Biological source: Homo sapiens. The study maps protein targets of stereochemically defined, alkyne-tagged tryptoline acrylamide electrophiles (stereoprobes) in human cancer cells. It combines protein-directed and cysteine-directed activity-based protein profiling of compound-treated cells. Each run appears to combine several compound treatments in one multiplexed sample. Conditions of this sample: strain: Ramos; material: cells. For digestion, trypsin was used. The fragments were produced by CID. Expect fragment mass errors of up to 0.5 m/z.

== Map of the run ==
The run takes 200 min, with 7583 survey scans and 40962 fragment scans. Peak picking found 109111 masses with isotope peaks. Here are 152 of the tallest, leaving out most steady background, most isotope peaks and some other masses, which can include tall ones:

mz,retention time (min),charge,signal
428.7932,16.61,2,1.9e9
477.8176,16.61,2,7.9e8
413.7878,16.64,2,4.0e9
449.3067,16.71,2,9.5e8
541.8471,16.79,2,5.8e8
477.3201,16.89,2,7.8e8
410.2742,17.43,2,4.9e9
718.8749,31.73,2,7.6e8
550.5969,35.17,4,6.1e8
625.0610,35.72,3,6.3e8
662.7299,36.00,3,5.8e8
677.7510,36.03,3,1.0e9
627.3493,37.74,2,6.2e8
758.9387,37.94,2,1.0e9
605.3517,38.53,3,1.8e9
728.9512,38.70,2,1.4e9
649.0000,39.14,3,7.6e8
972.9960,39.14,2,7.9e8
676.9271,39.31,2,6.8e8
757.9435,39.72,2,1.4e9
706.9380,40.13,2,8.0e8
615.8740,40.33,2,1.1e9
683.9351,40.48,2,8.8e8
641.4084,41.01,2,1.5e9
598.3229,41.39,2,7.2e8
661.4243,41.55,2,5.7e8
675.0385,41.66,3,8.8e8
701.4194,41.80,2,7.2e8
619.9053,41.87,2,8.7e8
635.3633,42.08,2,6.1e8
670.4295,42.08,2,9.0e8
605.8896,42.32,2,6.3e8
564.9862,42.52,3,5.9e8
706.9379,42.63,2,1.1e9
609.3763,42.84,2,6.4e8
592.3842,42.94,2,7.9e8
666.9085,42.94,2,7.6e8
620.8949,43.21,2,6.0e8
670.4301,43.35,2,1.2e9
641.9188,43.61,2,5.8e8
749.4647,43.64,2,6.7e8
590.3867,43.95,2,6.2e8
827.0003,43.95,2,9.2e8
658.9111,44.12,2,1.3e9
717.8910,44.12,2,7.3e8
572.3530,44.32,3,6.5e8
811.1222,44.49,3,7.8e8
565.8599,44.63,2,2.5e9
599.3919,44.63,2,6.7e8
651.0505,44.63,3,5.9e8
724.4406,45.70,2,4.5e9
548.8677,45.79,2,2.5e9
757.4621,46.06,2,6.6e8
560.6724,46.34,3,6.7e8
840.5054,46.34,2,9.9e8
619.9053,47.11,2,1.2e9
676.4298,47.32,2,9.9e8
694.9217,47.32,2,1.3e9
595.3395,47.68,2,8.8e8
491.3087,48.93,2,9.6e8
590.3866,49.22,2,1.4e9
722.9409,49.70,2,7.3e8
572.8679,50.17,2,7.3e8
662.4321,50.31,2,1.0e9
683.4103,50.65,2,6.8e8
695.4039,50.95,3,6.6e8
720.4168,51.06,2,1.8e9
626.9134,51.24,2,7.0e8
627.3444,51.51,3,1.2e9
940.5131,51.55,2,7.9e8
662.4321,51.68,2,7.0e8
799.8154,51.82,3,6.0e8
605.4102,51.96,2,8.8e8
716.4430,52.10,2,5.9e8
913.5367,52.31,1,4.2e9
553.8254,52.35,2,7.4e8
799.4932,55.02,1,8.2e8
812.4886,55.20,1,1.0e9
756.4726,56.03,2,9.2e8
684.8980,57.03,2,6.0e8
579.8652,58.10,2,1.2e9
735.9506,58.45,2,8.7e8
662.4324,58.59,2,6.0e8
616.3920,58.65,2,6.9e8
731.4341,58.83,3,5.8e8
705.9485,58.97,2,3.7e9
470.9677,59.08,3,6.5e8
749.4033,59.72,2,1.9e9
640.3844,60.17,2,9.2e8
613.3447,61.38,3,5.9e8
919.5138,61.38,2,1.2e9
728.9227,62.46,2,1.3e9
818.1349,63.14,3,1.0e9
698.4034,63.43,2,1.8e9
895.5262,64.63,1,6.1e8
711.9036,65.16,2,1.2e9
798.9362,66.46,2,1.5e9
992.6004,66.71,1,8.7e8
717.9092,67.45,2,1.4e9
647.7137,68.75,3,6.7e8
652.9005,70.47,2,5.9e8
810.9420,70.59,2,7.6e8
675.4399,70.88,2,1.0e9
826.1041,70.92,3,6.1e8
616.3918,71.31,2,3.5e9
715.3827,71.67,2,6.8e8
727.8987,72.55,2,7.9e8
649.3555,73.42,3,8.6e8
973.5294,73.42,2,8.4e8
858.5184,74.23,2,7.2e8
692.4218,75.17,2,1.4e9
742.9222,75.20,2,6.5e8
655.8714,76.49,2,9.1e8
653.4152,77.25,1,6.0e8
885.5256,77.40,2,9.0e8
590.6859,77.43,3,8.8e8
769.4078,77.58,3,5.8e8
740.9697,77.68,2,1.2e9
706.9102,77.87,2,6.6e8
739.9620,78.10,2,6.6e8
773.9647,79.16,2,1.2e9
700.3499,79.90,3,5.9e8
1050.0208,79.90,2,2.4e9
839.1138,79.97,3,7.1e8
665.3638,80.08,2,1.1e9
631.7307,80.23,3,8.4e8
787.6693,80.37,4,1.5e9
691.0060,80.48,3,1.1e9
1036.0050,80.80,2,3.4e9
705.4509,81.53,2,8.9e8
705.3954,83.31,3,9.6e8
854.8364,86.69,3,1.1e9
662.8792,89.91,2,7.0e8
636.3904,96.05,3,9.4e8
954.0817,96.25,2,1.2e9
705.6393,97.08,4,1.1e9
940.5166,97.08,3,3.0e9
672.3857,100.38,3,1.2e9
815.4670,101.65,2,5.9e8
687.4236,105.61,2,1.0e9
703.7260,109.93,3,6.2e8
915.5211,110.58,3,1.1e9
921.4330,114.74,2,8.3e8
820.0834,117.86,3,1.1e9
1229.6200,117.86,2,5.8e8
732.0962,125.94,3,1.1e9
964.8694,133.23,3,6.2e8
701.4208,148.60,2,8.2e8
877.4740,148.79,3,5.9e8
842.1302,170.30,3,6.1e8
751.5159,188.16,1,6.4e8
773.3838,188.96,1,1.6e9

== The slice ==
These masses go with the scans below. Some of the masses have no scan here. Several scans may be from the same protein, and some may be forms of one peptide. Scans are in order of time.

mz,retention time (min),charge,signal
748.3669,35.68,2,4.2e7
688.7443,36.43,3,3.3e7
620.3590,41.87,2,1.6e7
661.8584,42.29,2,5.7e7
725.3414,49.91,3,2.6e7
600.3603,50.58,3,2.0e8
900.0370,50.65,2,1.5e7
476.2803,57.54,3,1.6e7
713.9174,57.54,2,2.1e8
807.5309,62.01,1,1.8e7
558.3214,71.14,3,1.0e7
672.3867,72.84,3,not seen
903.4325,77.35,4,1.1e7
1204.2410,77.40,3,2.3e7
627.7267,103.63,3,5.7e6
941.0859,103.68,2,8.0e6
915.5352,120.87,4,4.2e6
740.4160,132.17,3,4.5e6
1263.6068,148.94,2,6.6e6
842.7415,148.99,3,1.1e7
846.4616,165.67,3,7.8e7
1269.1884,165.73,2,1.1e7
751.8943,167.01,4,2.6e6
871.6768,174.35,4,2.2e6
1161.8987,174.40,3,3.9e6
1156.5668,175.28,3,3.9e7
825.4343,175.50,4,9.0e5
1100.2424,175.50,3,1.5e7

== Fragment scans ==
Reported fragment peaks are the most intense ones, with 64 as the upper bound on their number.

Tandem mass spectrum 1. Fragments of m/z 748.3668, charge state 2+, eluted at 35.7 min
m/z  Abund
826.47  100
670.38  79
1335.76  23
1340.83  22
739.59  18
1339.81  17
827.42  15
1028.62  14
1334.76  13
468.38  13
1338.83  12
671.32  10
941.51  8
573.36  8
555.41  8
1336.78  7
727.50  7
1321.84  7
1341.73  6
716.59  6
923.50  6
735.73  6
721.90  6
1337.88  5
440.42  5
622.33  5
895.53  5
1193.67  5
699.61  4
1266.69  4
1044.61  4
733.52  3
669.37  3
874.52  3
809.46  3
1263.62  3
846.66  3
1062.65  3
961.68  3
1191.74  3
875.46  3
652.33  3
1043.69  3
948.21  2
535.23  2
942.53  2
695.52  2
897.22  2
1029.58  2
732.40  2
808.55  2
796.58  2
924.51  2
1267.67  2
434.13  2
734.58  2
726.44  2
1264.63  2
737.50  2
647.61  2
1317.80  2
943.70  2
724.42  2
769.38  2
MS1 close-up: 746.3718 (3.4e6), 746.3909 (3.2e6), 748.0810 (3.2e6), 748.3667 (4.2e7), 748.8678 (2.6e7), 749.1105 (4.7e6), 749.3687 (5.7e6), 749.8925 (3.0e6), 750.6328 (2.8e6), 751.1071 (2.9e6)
Best match: [TMTpro]-YSN[Deamidated]GFSTMQR, 99%
Protein: Protein FAM53B (FAM53B, Q14153)
Peaks accounted for: a1 (440.42), b1 (468.38), y4 (535.23), b2 (555.41), y5 (622.33), b3-H2O (652.33), b3 (670.38), b3 M+1 (671.32), b4 (727.50), p-H2O^2+ (739.59), y7-H2O (808.55), y7-NH3 (809.46), y7 (826.47), y7 M+1 (827.42), b5 (874.52), y8-H2O (923.50), y8 (941.51), y8 M+1 (942.53), b6 (961.68), y9 (1028.62), y9 M+1 (1029.58), b7-H2O (1044.61), b7 (1062.65), b8 (1193.67), b9 (1321.84)

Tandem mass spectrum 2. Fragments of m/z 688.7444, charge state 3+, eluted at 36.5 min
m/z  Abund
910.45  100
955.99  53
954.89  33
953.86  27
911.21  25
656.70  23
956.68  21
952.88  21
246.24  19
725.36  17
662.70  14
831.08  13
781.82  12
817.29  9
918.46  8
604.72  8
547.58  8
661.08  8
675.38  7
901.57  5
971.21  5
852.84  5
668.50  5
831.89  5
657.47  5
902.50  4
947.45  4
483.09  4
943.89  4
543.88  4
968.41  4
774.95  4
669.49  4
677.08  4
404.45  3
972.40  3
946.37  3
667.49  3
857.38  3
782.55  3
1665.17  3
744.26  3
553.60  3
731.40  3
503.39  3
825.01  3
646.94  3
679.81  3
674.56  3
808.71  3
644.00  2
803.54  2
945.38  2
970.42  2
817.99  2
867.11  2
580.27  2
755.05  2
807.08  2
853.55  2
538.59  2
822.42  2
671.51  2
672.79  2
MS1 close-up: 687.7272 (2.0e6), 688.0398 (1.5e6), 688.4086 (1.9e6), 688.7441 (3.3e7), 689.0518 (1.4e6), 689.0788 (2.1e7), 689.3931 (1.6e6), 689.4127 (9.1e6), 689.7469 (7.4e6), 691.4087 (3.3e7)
Best match: [TMTpro]-VK[TMTpro]QENIQLAADAR, 99%
Protein: Protein Daple (CCDC88C, Q9P219)
Peaks accounted for: y2 (246.24), b1 (404.45), y5 (503.39), b4^2+ (547.58), b5^2+ (604.72), b6^2+ (661.08), b7^2+ (725.36), y7 (744.26), b8^2+ (781.82), b9^2+ (817.29), y12^2+ (831.08), y8 (857.38), b11^2+ (910.45)

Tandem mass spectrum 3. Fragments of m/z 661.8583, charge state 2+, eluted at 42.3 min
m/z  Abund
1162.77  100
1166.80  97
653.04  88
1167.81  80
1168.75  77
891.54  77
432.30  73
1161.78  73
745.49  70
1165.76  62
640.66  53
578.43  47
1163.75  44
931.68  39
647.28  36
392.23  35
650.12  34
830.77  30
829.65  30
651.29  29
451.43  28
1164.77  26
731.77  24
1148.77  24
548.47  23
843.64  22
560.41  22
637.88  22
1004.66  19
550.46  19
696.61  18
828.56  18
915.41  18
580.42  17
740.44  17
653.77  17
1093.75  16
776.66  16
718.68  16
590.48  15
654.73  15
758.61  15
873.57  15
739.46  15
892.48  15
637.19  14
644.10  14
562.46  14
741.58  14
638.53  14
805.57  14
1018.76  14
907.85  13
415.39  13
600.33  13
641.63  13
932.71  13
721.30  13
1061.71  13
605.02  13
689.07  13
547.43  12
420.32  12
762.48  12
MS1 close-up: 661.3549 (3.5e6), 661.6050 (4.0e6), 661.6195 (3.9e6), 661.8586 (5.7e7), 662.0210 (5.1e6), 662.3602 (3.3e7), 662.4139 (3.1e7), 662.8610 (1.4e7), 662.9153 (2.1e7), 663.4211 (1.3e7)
Best match: [TMTpro]-SWPSELGSR, 99%
Protein: Protein Daple (CCDC88C, Q9P219)
Peaks accounted for: b1 (392.23), y4 (432.30), a2 (550.46), b2-H2O (560.41), b2 (578.43), p-H2O^2+ (653.04), y7 (745.49), b4 (762.48), b5-H2O (873.57), b5 (891.54), b5 M+1 (892.48), y8 (931.68), y8 M+1 (932.71), b6 (1004.66), b7 (1061.71), b8 (1148.77)

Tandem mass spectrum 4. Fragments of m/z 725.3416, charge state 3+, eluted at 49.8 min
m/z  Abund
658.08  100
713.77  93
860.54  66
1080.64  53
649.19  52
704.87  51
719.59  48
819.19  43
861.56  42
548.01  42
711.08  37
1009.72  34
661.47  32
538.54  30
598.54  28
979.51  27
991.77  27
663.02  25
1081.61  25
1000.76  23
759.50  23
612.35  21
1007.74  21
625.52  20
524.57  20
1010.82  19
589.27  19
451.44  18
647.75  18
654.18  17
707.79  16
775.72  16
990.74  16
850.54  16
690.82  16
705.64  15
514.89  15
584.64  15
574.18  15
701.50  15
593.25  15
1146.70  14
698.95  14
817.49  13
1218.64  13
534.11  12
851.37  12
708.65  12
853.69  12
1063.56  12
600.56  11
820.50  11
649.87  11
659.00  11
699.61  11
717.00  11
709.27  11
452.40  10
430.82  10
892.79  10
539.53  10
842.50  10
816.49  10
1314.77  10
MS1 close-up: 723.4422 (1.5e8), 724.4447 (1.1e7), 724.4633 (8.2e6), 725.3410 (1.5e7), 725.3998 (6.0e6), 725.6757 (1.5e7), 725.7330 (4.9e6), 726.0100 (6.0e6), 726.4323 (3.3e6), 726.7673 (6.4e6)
Best match: [TMTpro]-FC[Carbamidomethyl]FTPHTEEGC[Carbamidomethyl]LSER, 99%
Protein: Fatty acid synthase (FASN, P49327)
Peaks accounted for: b6^2+ (548.01), b7^2+ (598.54), b2 (612.35), y11^2+ (658.08), b8^2+ (663.02), p-H2O^3+ (719.59), b3 (759.50), b4-H2O (842.50), y7 (850.54), b4 (860.54), b4 M+1 (861.56), b12^2+ (892.79), y8 (979.51), b14-H2O^2+ (991.77), b14^2+ (1000.76), y9-NH3 (1063.56), y9 (1080.64), y9 M+1 (1081.61), y11 (1314.77)

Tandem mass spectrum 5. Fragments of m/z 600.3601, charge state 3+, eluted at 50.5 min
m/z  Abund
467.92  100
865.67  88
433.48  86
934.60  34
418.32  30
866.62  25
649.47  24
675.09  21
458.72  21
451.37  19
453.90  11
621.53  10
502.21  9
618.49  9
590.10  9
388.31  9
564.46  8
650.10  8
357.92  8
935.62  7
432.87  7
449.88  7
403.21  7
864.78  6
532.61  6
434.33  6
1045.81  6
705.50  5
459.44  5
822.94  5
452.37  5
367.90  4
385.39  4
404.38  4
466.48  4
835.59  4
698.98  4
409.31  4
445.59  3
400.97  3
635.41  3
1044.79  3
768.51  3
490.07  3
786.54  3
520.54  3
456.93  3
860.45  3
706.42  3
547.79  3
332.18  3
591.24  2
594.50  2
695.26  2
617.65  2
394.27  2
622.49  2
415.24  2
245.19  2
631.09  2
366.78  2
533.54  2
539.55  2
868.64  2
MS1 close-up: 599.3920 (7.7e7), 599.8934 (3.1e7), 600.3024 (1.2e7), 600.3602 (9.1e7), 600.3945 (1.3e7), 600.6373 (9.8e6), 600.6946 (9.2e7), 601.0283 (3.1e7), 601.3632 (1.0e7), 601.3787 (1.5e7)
Best match: SDEAVK[TMTpro]PFGLK[TMTpro], 99%
Protein: Fatty acid synthase (FASN, P49327)
Peaks accounted for: b3 (332.18), b4 (403.21), y5^2+ (433.48), y1 (451.37), y1 M+1 (452.37), b6-H2O^2+ (458.72), b6^2+ (467.92), b5 (502.21), y2 (564.46), b8^2+ (590.10), b9^2+ (618.49), y3 (621.53), y3 M+1 (622.49), y6^2+ (649.47), b10^2+ (675.09), y7^2+ (698.98), y4 (768.51), y5 (865.67), y5 M+1 (866.62), b6 (934.60), b6 M+1 (935.62)

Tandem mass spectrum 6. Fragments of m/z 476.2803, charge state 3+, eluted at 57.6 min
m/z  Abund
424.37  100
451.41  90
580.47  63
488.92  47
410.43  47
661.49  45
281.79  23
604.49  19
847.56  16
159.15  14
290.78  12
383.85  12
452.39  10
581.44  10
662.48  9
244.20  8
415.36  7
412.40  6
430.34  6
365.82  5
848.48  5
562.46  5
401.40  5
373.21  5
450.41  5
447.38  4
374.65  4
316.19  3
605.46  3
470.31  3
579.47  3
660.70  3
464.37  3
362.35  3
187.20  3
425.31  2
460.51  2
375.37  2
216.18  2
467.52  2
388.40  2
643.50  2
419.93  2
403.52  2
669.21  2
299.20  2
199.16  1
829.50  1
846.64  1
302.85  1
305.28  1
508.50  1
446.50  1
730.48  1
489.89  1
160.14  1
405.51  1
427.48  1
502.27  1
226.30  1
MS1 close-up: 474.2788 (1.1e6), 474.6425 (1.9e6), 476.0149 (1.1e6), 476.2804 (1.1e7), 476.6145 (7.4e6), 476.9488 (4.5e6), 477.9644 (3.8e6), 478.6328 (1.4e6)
Best match: [TMTpro]-GLEGWEK[TMTpro], 99%
Protein: Adenylosuccinate synthetase isozyme 2 (ADSS2, P30520)
Peaks accounted for: immonium W (159.15), y2^2+ (290.78), b1 (362.35), y3^2+ (383.85), y4^2+ (412.40), b5-H2O^2+ (415.36), b5^2+ (424.37), a2 (447.38), y1 (451.41), y1 M+1 (452.39), b6^2+ (488.92), y2-H2O (562.46), y2 (580.47), y2 M+1 (581.44), b3 (604.49), b3 M+1 (605.46), b4 (661.49), b4 M+1 (662.48), b5 (847.56), b5 M+1 (848.48)

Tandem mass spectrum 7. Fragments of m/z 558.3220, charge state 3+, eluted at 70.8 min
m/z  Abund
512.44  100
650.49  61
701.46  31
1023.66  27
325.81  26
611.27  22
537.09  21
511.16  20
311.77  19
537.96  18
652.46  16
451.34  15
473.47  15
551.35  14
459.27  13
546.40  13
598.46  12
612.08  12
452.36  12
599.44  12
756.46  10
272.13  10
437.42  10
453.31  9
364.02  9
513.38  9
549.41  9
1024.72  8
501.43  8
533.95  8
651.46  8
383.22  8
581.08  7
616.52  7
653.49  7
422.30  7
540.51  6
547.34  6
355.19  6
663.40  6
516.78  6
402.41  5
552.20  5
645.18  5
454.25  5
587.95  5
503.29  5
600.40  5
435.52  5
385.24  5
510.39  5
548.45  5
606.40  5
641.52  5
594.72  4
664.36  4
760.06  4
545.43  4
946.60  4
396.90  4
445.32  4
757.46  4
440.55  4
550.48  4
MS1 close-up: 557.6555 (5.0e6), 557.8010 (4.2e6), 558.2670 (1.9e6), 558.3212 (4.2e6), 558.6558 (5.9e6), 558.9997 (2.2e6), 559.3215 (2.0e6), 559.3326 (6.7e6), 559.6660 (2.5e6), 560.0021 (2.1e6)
Best match: [TMTpro]-M[Oxidation]VVPGLDGAQIPR, 99%
Protein: Fatty acid synthase (FASN, P49327)
Peaks accounted for: y2 (272.13), b3^2+ (325.81), y3 (385.24), y8^2+ (435.52), b6^2+ (459.27), y10^2+ (512.44), y4 (513.38), b8^2+ (545.43), b2 (551.35), b2 M+1 (552.20), b9^2+ (581.08), y12^2+ (611.27), y6 (641.52), b3 (650.49), b3 M+1 (651.46), b11^2+ (701.46), y7 (756.46), y7 M+1 (757.46), y10 (1023.66), y10 M+1 (1024.72)

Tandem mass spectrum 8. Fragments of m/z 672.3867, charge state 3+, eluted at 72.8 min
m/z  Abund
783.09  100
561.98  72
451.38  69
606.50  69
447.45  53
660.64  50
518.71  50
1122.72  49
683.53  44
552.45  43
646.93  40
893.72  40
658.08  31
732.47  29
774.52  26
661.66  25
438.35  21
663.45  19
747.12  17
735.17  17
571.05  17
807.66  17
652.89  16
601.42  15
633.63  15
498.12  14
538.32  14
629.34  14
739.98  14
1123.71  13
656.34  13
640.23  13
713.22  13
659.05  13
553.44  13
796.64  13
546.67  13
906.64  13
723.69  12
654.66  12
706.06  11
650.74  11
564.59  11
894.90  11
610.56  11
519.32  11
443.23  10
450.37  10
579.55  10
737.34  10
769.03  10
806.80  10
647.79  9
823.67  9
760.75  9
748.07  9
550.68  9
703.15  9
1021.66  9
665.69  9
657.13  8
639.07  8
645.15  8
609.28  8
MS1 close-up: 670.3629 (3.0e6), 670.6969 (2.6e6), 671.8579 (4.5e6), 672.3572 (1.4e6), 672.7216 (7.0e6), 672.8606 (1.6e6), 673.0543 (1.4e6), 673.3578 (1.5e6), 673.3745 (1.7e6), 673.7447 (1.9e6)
Best match: [TMTpro]-SLSSQVDTPIMTK[TMTpro], 99%
Protein: Ewing's tumor-associated antigen 1 (ETAA1, Q9NY74)
Peaks accounted for: y5^2+ (447.45), y1 (451.38), y6^2+ (498.12), y2 (552.45), y2 M+1 (553.44), b8^2+ (561.98), b9^2+ (610.56), b10-H2O^2+ (658.08), y3 (683.53), b11^2+ (732.47), b12^2+ (783.09), y4 (796.64), y5 (893.72), y5 M+1 (894.90), b6 (906.64), b7 (1021.66), b8 (1122.72), b8 M+1 (1123.71)

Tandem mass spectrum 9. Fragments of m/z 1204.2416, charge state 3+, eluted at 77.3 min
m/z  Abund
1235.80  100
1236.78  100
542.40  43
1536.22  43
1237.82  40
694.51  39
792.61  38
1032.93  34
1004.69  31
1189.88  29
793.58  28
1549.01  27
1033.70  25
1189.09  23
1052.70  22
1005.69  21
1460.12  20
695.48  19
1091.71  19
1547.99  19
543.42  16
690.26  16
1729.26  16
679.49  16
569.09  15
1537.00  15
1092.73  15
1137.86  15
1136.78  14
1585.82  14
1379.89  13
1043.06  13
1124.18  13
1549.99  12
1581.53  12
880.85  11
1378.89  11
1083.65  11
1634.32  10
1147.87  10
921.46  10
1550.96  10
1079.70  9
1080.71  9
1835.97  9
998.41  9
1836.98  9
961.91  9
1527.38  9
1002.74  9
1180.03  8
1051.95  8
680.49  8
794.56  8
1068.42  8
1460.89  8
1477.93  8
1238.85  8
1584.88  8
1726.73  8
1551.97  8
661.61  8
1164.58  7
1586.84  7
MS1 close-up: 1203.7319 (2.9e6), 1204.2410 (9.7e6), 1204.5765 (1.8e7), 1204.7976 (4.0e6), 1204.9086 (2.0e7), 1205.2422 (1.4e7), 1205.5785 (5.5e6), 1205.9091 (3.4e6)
Best match: [TMTpro]-FGGQPC[Carbamidomethyl]QGVPGSAPC[Carbamidomethyl]GQAGDTWSPDLHPVGGGR, 90%
Protein: Protein FAM53B (FAM53B, Q14153)
Peaks accounted for: y6 (542.40), y6 M+1 (543.42), b8^2+ (569.09), y7-H2O (661.61), y7 (679.49), y7 M+1 (680.49), y13^2+ (690.26), b4 (694.51), b4 M+1 (695.48), y8 (792.61), y10 (1004.69), y10 M+1 (1005.69), y20^2+ (1032.93), y21^2+ (1068.42), b7 (1079.70), y11 (1091.71), y11 M+1 (1092.73), b8 (1136.78), b9 (1235.80), y13 (1378.89), b13 (1547.99)

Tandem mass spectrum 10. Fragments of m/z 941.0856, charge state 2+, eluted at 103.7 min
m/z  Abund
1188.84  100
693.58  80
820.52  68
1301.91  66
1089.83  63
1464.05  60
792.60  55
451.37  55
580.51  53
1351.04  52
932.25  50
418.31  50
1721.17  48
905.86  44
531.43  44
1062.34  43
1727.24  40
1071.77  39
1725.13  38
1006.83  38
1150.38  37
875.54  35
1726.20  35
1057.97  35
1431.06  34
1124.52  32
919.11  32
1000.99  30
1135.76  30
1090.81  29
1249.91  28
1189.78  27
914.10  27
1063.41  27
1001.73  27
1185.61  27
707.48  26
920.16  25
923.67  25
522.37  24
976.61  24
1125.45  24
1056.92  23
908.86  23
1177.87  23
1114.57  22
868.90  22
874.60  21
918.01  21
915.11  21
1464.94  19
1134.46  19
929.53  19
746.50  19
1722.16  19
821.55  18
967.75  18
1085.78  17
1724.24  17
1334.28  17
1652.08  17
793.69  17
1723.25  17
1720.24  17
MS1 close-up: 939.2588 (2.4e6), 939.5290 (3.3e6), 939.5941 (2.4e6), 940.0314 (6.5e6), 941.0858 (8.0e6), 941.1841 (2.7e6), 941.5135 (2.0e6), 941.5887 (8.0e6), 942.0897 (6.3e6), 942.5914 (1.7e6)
Best match: [TMTpro]-IITNETLVIEK[TMTpro], 99%
Protein: Ewing's tumor-associated antigen 1 (ETAA1, Q9NY74)
Peaks accounted for: b1 (418.31), y1 (451.37), b2 (531.43), y2 (580.51), y3 (693.58), b4 (746.50), y4 (792.60), y4 M+1 (793.69), b5 (875.54), y5 (905.86), p-H2O^2+ (932.25), b6 (976.61), y6 (1006.83), b7-H2O (1071.77), b7 (1089.83), b7 M+1 (1090.81), y7 (1135.76), b8 (1188.84), b8 M+1 (1189.78), y8 (1249.91), b9 (1301.91), y9 (1351.04), b10 (1431.06), y10 (1464.05), y10 M+1 (1464.94)

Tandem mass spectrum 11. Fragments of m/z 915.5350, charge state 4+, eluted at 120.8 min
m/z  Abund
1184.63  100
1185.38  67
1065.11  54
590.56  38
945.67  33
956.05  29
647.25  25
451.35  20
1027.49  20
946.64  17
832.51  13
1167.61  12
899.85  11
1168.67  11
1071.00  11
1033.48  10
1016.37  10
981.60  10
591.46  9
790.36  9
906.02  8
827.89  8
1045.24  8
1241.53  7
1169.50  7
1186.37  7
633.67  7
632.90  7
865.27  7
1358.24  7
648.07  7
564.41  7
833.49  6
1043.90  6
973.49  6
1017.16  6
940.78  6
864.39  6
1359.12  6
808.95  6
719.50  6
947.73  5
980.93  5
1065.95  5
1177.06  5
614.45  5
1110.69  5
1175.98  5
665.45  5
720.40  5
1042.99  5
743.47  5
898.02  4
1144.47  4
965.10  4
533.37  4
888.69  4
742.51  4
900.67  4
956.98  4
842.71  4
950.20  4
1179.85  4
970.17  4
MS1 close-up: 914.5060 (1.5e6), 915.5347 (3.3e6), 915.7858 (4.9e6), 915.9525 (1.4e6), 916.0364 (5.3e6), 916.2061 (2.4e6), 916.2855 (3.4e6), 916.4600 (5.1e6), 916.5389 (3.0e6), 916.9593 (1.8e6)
Best match: [TMTpro]-LDGEIIPHIPANQEVLNK[TMTpro]VEVQYK[TMTpro], 99%
Protein: Adenylosuccinate synthetase isozyme 2 (ADSS2, P30520)
Peaks accounted for: y1 (451.35), b2 (533.37), b8^2+ or b3 (590.56), y2 (614.45), b9^2+ (647.25), b4 (719.50), y3 (742.51), y16^3+ (827.89), b5 (832.51), b5 M+1 (833.49), b6 (945.67), b6 M+1 (946.64), b22^3+ (1016.37), b8 (1179.85), y15^2+ (1184.63)

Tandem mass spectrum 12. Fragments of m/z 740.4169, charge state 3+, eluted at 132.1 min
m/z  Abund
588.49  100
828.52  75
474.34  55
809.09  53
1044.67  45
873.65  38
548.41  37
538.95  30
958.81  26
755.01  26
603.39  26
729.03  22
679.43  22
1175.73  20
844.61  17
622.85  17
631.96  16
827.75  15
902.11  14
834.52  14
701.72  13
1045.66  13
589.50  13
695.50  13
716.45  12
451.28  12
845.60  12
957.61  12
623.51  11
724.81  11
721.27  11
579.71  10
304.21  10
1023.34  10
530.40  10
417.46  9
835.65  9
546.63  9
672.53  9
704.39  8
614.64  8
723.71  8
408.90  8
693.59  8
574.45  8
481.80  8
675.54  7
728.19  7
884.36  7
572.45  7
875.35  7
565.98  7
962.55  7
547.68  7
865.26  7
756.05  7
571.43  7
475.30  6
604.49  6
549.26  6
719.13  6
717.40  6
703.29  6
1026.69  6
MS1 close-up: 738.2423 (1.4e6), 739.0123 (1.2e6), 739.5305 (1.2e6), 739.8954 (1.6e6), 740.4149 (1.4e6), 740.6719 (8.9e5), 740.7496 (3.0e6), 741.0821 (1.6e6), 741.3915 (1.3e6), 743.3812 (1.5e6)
Best match: [TMTpro]-SLDTLQNVSLQLEGLER, 99%
Protein: Protein Daple (CCDC88C, Q9P219)
Peaks accounted for: y2 (304.21), y3 (417.46), y4 (474.34), y4 M+1 (475.30), b6^2+ (481.80), b7^2+ (538.95), y10^2+ (572.45), b8^2+ (588.49), y5 (603.39), y5 M+1 (604.49), b9^2+ (631.96), b10-H2O^2+ (679.43), y12^2+ (693.59), y6 (716.45), y6 M+1 (717.40), b12^2+ (809.09), b5 (834.52), b5 M+1 (835.65), y7 (844.61), y7 M+1 (845.60), b13^2+ (873.65), b14^2+ (902.11), y8 (957.61), b15^2+ (958.81), b6 (962.55), b16^2+ (1023.34), y9-H2O (1026.69), y9 (1044.67), y9 M+1 (1045.66), b8 (1175.73)

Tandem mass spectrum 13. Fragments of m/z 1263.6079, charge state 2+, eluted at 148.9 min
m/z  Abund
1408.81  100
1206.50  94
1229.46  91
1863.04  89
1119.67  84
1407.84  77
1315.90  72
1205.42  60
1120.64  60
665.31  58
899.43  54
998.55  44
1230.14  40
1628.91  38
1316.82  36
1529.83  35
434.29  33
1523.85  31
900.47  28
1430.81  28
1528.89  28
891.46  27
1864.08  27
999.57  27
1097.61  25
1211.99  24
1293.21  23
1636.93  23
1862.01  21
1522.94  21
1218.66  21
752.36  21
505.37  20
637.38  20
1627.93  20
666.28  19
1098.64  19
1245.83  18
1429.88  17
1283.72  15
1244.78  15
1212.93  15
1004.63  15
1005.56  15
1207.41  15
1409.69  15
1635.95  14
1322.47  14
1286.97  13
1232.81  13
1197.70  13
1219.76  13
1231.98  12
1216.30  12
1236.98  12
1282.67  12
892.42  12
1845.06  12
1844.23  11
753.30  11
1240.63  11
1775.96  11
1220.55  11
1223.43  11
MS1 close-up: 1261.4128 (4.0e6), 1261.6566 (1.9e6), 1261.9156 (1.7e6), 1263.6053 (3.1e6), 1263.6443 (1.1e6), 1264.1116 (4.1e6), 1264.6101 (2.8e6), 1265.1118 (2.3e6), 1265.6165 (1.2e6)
Best match: [TMTpro]-EAC[Carbamidomethyl]PELDYFVVFSSVSC[Carbamidomethyl]GR, 99%
Protein: Fatty acid synthase (FASN, P49327)
Peaks accounted for: b1 (434.29), b2 (505.37), a3 (637.38), y6 (665.31), y6 M+1 (666.28), y7 (752.36), y7 M+1 (753.30), b5 (891.46), b5 M+1 (892.42), y8 (899.43), y8 M+1 (900.47), y9 (998.55), y9 M+1 (999.57), b6 (1004.63), y10 (1097.61), y10 M+1 (1098.64), b7 (1119.67), b7 M+1 (1120.64), y11 (1244.78), b8 (1282.67), y12 (1407.84), b10 (1528.89), b11 (1627.93), y14 (1635.95), y16 or b13 (1862.01)

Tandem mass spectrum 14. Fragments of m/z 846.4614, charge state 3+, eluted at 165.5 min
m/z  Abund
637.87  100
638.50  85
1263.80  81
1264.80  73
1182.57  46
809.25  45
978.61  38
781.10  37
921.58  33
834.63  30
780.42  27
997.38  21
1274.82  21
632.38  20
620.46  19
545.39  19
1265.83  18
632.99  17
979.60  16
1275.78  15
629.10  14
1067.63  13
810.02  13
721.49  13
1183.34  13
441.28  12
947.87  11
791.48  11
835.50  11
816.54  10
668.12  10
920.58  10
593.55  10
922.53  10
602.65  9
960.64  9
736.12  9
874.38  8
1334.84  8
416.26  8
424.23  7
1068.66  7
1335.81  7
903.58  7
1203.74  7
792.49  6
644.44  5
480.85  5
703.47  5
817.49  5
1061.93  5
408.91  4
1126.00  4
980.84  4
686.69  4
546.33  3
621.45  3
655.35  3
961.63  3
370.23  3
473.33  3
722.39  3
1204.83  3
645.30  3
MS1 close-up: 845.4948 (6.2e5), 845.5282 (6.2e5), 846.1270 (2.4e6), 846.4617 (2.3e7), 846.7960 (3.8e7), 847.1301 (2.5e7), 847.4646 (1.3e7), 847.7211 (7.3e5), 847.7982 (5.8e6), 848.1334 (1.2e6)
Best match: [TMTpro]-DTVTISGPQAPVFEFVEQLR, 99%
Protein: Fatty acid synthase (FASN, P49327)
Peaks accounted for: y3 (416.26), y4 (545.39), y4 M+1 (546.33), b9^2+ (602.65), b3 (620.46), b3 M+1 (621.45), b10-H2O^2+ (629.10), y10^2+ (632.38), b10^2+ (637.87), y5 (644.44), y11^2+ (668.12), b11^2+ (686.69), b4-H2O (703.47), b4 (721.49), b4 M+1 (722.39), b12^2+ (736.12), y13^2+ (780.42), y6 (791.48), y6 M+1 (792.49), y14^2+ (809.25), b5-H2O (816.54), b5-H2O M+1 (817.49), b5 (834.63), b5 M+1 (835.50), y7 (920.58), b6 (921.58), b6 M+1 (922.53), b15^2+ (947.87), b7-H2O (960.64), b7-H2O M+1 (961.63), b7 (978.61), b7 M+1 (979.60), b16^2+ (997.38), y8 (1067.63), y8 M+1 (1068.66), b19^2+ (1182.57), b9 (1203.74), b9 M+1 (1204.83), y10 (1263.80), y10 M+1 (1264.80), b10 (1274.82), b10 M+1 (1275.78), y11 (1334.84), y11 M+1 (1335.81)

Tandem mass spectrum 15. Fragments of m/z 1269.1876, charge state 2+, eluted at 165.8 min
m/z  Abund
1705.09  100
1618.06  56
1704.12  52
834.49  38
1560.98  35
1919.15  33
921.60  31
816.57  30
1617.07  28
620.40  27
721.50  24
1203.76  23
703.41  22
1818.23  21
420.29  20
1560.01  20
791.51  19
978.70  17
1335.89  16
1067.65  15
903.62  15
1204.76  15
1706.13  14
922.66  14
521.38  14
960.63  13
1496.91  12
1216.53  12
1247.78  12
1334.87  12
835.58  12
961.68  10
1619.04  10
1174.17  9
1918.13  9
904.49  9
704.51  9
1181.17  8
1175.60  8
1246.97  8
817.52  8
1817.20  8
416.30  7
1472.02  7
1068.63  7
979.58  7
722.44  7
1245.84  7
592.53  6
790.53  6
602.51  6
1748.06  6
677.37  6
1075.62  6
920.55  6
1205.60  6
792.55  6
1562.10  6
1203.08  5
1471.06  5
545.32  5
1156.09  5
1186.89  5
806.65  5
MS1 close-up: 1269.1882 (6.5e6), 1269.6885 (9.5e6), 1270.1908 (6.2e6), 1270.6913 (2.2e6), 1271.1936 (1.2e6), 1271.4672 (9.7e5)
Same neutral mass as scan 14, in a different charge state and at about the same time. Recurring here: scan 14's b7, b9, y3, y4, y6, y7, y8 and y11.
Best match: [TMTpro]-DTVTISGPQAPVFEFVEQLR, 99%
Protein: Fatty acid synthase (FASN, P49327)
Peaks accounted for: y3 (416.30), b1 (420.29), b2 (521.38), y4 (545.32), a3 (592.53), b3-H2O (602.51), b3 (620.40), b4-H2O (703.41), b4-H2O M+1 (704.51), b4 (721.50), b4 M+1 (722.44), y6 (791.51), y6 M+1 (792.55), a5 (806.65), b5-H2O (816.57), b5 (834.49), b5 M+1 (835.58), b6-H2O (903.62), b6-H2O M+1 (904.49), y7 (920.55), b6 (921.60), b6 M+1 (922.66), b7-H2O (960.63), b7-H2O M+1 (961.68), b7 (978.70), b7 M+1 (979.58), y8 (1067.65), y8 M+1 (1068.63), b8 (1075.62), a9 (1175.60), b9-NH3 (1186.89), b9 (1203.76), b9 M+1 (1204.76), y10-H2O (1245.84), y11 (1334.87), b12 (1471.06), y13 (1560.01), y14 (1617.07), b13 (1618.06), b13 M+1 (1619.04), y15 (1704.12), y16 (1817.20), y17 (1918.13)

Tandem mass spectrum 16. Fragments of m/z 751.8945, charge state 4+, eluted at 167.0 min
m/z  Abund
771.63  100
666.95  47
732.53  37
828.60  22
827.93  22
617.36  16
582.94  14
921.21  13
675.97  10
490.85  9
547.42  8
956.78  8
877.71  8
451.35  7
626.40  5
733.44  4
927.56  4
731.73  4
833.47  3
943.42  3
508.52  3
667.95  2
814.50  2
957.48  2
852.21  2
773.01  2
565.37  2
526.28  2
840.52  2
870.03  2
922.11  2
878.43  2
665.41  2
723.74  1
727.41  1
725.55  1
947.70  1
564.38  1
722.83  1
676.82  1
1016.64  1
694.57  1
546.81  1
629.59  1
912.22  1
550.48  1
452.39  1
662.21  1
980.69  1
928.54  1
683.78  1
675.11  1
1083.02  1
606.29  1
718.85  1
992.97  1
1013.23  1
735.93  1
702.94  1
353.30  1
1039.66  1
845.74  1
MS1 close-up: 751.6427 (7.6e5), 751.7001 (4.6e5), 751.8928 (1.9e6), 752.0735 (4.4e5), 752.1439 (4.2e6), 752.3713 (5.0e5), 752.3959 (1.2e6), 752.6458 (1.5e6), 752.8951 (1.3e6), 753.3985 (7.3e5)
Best match: [TMTpro]-DADVQFLASVLPPDTDPAFFEHLR, 90%
Protein: Nicotinate phosphoribosyltransferase (NAPRT, Q6XQN6)
Peaks accounted for: b6^2+ (490.85), b7^2+ (547.42), b8^2+ (582.94), b9^2+ (626.40), y18^3+ or b10^2+ (675.97), b11^2+ (732.53), y13^2+ (771.63), y14^2+ (827.93), b5 (833.47), y15^2+ (877.71), y16^2+ (921.21), y17^2+ (956.78)

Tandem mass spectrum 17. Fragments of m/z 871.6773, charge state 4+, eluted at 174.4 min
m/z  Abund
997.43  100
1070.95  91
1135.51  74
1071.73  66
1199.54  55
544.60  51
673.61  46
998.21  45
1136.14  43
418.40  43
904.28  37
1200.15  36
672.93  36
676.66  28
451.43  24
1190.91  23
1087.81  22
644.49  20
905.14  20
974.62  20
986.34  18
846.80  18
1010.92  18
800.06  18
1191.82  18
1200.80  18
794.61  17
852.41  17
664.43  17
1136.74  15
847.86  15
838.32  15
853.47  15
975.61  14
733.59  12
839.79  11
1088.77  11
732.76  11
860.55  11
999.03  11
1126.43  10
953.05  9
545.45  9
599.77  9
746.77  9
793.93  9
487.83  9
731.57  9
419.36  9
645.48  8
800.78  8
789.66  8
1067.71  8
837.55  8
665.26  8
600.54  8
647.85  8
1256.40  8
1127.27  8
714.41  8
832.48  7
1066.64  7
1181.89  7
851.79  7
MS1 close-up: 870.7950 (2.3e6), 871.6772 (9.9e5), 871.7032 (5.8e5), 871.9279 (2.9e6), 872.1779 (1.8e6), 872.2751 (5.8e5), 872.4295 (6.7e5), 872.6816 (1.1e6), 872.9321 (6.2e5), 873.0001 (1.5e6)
Best match: [TMTpro]-LPESENLQEFWDNLIGGVDM[Oxidation]VTDDDRR, 99%
Protein: Fatty acid synthase (FASN, P49327)
Peaks accounted for: b1 (418.40), b1 M+1 (419.36), b7^2+ (544.60), b3 (644.49), b3 M+1 (645.48), y11^2+ (647.85), b9^2+ (672.93), b4 (731.57), y14^2+ (789.66), y20^3+ (800.06), a5 (832.48), y15-H2O^2+ or y21^3+ (837.55), y15^2+ (846.80), b5 (860.55), y16^2+ (904.28), b6 (974.62), b6 M+1 (975.61), y17^2+ (997.43), b14^2+ (1010.92), y18^2+ (1070.95), b7 (1087.81), b7 M+1 (1088.77), y19^2+ (1135.51), y20^2+ (1199.54)

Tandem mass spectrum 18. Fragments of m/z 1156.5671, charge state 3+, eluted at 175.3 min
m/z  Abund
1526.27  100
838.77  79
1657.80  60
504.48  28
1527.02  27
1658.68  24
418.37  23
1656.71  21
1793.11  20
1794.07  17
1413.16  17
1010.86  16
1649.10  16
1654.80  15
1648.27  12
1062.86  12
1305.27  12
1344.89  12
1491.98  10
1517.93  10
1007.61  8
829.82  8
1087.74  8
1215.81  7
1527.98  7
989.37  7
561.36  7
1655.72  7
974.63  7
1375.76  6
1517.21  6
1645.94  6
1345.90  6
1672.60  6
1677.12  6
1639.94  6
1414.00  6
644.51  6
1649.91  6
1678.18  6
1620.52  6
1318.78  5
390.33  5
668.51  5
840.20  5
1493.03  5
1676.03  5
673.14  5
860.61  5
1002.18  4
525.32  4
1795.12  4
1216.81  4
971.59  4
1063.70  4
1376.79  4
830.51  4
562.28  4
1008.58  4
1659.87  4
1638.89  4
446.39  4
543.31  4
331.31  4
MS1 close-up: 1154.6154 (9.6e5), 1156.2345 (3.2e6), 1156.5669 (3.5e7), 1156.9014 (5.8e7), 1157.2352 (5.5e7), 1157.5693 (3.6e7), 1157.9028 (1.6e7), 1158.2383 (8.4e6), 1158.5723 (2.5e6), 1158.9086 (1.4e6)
Relative to scan 17, this peptide measures about 16.00 Da lighter. Recurring here: that scan's b1, b3, b5, b6, b7 and b14^2+. Shifted by that mass, divided by the ion's charge: scan 17's y15^2+ to 838.77, y18^2+ to 1062.86.
Best match: [TMTpro]-LPESENLQEFWDNLIGGVDMVTDDDRR, 99%
Protein: Fatty acid synthase (FASN, P49327)
Peaks accounted for: y2 (331.31), a1 (390.33), b1 (418.37), y3 (446.39), y8^2+ (504.48), y4-H2O (543.31), y4 (561.36), b3 (644.51), y12^2+ (668.51), y15-H2O^2+ (829.82), y15^2+ (838.77), b5 (860.61), b6 (974.63), y8 (1007.61), y8 M+1 (1008.58), b14^2+ (1010.86), y18^2+ (1062.86), b7 (1087.74), b8 (1215.81), b8 M+1 (1216.81), y12-NH3 (1318.78), b9 (1344.89), b9 M+1 (1345.90), b10 (1491.98), b10 M+1 (1493.03), y15 (1676.03), y15 M+1 (1677.12), b12 (1793.11), b12 M+1 (1794.07)

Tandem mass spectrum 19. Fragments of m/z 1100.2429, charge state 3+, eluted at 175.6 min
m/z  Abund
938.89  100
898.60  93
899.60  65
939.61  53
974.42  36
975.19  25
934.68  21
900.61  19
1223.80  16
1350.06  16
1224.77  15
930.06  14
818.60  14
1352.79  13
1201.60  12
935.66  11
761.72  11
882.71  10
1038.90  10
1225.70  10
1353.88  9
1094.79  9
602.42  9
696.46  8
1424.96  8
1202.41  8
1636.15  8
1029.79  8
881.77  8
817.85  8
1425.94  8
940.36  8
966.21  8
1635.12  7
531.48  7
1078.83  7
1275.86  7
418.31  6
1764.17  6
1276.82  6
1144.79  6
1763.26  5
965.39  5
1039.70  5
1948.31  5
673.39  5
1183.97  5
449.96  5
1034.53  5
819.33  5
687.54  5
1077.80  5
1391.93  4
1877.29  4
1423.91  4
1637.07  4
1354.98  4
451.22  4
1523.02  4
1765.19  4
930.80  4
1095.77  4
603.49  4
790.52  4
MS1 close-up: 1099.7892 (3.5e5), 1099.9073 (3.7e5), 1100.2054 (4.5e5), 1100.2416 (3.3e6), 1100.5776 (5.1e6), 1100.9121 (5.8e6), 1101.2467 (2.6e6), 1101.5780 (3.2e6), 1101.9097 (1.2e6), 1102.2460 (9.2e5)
Best match: [TMTpro]-LLGSDGSPLMDMLQLAEEPVPQAGQELR, 99%
Protein: Nicotinate phosphoribosyltransferase (NAPRT, Q6XQN6)
Peaks accounted for: b1 (418.31), y8^2+ (449.96), b2 (531.48), y5 (602.42), y5 M+1 (603.49), y6 (673.39), b12^2+ (761.72), b5 (790.52), y8 (898.60), y8 M+1 (899.60), b7 (934.68), b7 M+1 (935.66), b15^2+ (938.89), b16^2+ (974.42), b17-H2O^2+ (1029.79), b17^2+ (1038.90), y10 (1094.79), y10 M+1 (1095.77), b9 (1144.79), b20^2+ (1201.60), y11 (1223.80), y11 M+1 (1224.77), b10 (1275.86), b10 M+1 (1276.82), y12 (1352.79), y12 M+1 (1353.88), y13 (1423.91), b13 (1635.12), b13 M+1 (1636.15)

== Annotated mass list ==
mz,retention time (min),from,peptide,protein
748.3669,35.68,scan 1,[TMTpro]-YSN[Deamidated]GFSTMQR,FAM53B
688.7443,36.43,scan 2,[TMTpro]-VK[TMTpro]QENIQLAADAR,CCDC88C
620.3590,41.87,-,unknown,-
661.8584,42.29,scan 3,[TMTpro]-SWPSELGSR,CCDC88C
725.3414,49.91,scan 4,[TMTpro]-FC[Carbamidomethyl]FTPHTEEGC[Carbamidomethyl]LSER,FASN
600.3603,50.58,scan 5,SDEAVK[TMTpro]PFGLK[TMTpro],FASN
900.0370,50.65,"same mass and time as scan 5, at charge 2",SDEAVK[TMTpro]PFGLK[TMTpro],FASN
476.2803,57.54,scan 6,[TMTpro]-GLEGWEK[TMTpro],ADSS2
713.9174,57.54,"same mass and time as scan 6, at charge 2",[TMTpro]-GLEGWEK[TMTpro],ADSS2
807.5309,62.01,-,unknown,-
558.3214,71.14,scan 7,[TMTpro]-M[Oxidation]VVPGLDGAQIPR,FASN
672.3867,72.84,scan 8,[TMTpro]-SLSSQVDTPIMTK[TMTpro],ETAA1
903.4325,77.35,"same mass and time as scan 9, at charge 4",[TMTpro]-FGGQPC[Carbamidomethyl]QGVPGSAPC[Carbamidomethyl]GQAGDTWSPDLHPVGGGR,FAM53B
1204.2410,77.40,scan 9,[TMTpro]-FGGQPC[Carbamidomethyl]QGVPGSAPC[Carbamidomethyl]GQAGDTWSPDLHPVGGGR,FAM53B
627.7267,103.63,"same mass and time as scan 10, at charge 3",[TMTpro]-IITNETLVIEK[TMTpro],ETAA1
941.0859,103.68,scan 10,[TMTpro]-IITNETLVIEK[TMTpro],ETAA1
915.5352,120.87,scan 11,[TMTpro]-LDGEIIPHIPANQEVLNK[TMTpro]VEVQYK[TMTpro],ADSS2
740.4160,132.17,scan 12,[TMTpro]-SLDTLQNVSLQLEGLER,CCDC88C
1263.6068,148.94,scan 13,[TMTpro]-EAC[Carbamidomethyl]PELDYFVVFSSVSC[Carbamidomethyl]GR,FASN
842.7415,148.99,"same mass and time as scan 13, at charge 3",[TMTpro]-EAC[Carbamidomethyl]PELDYFVVFSSVSC[Carbamidomethyl]GR,FASN
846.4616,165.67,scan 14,[TMTpro]-DTVTISGPQAPVFEFVEQLR,FASN
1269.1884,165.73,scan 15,[TMTpro]-DTVTISGPQAPVFEFVEQLR,FASN
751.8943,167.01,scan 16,[TMTpro]-DADVQFLASVLPPDTDPAFFEHLR,NAPRT
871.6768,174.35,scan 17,[TMTpro]-LPESENLQEFWDNLIGGVDM[Oxidation]VTDDDRR,FASN
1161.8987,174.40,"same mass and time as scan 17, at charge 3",[TMTpro]-LPESENLQEFWDNLIGGVDM[Oxidation]VTDDDRR,FASN
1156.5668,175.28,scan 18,[TMTpro]-LPESENLQEFWDNLIGGVDMVTDDDRR,FASN
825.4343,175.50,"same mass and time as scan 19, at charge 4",[TMTpro]-LLGSDGSPLMDMLQLAEEPVPQAGQELR,NAPRT
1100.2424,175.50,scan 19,[TMTpro]-LLGSDGSPLMDMLQLAEEPVPQAGQELR,NAPRT

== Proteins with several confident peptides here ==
- Scans 1 and 9: 2 peptides of Protein FAM53B (FAM53B, Q14153). These scans cover residues 155-164 and 190-222 of its 422 residues.
- Scans 2, 3 and 12: 3 peptides of Protein Daple (CCDC88C, Q9P219). These scans cover residues 294-306, 681-697 and 1510-1518 of its 2028 residues.
- Scans 4, 5, 7, 13, 14, 15, 17 and 18: 6 peptides of Fatty acid synthase (FASN, P49327). These scans cover residues 13-39, 523-533, 647-666, 1117-1131, 1159-1171 and 2008-2026 of its 2511 residues.
- Scans 6 and 11: 2 peptides of Adenylosuccinate synthetase isozyme 2 (ADSS2, P30520). These scans cover residues 119-125 and 380-403 of its 456 residues.
- Scans 8 and 10: 2 peptides of Ewing's tumor-associated antigen 1 (ETAA1, Q9NY74). These scans cover residues 324-334 and 342-354 of its 926 residues.
- Scans 16 and 19: 2 peptides of Nicotinate phosphoribosyltransferase (NAPRT, Q6XQN6). These scans cover residues 74-97 and 426-453 of its 538 residues.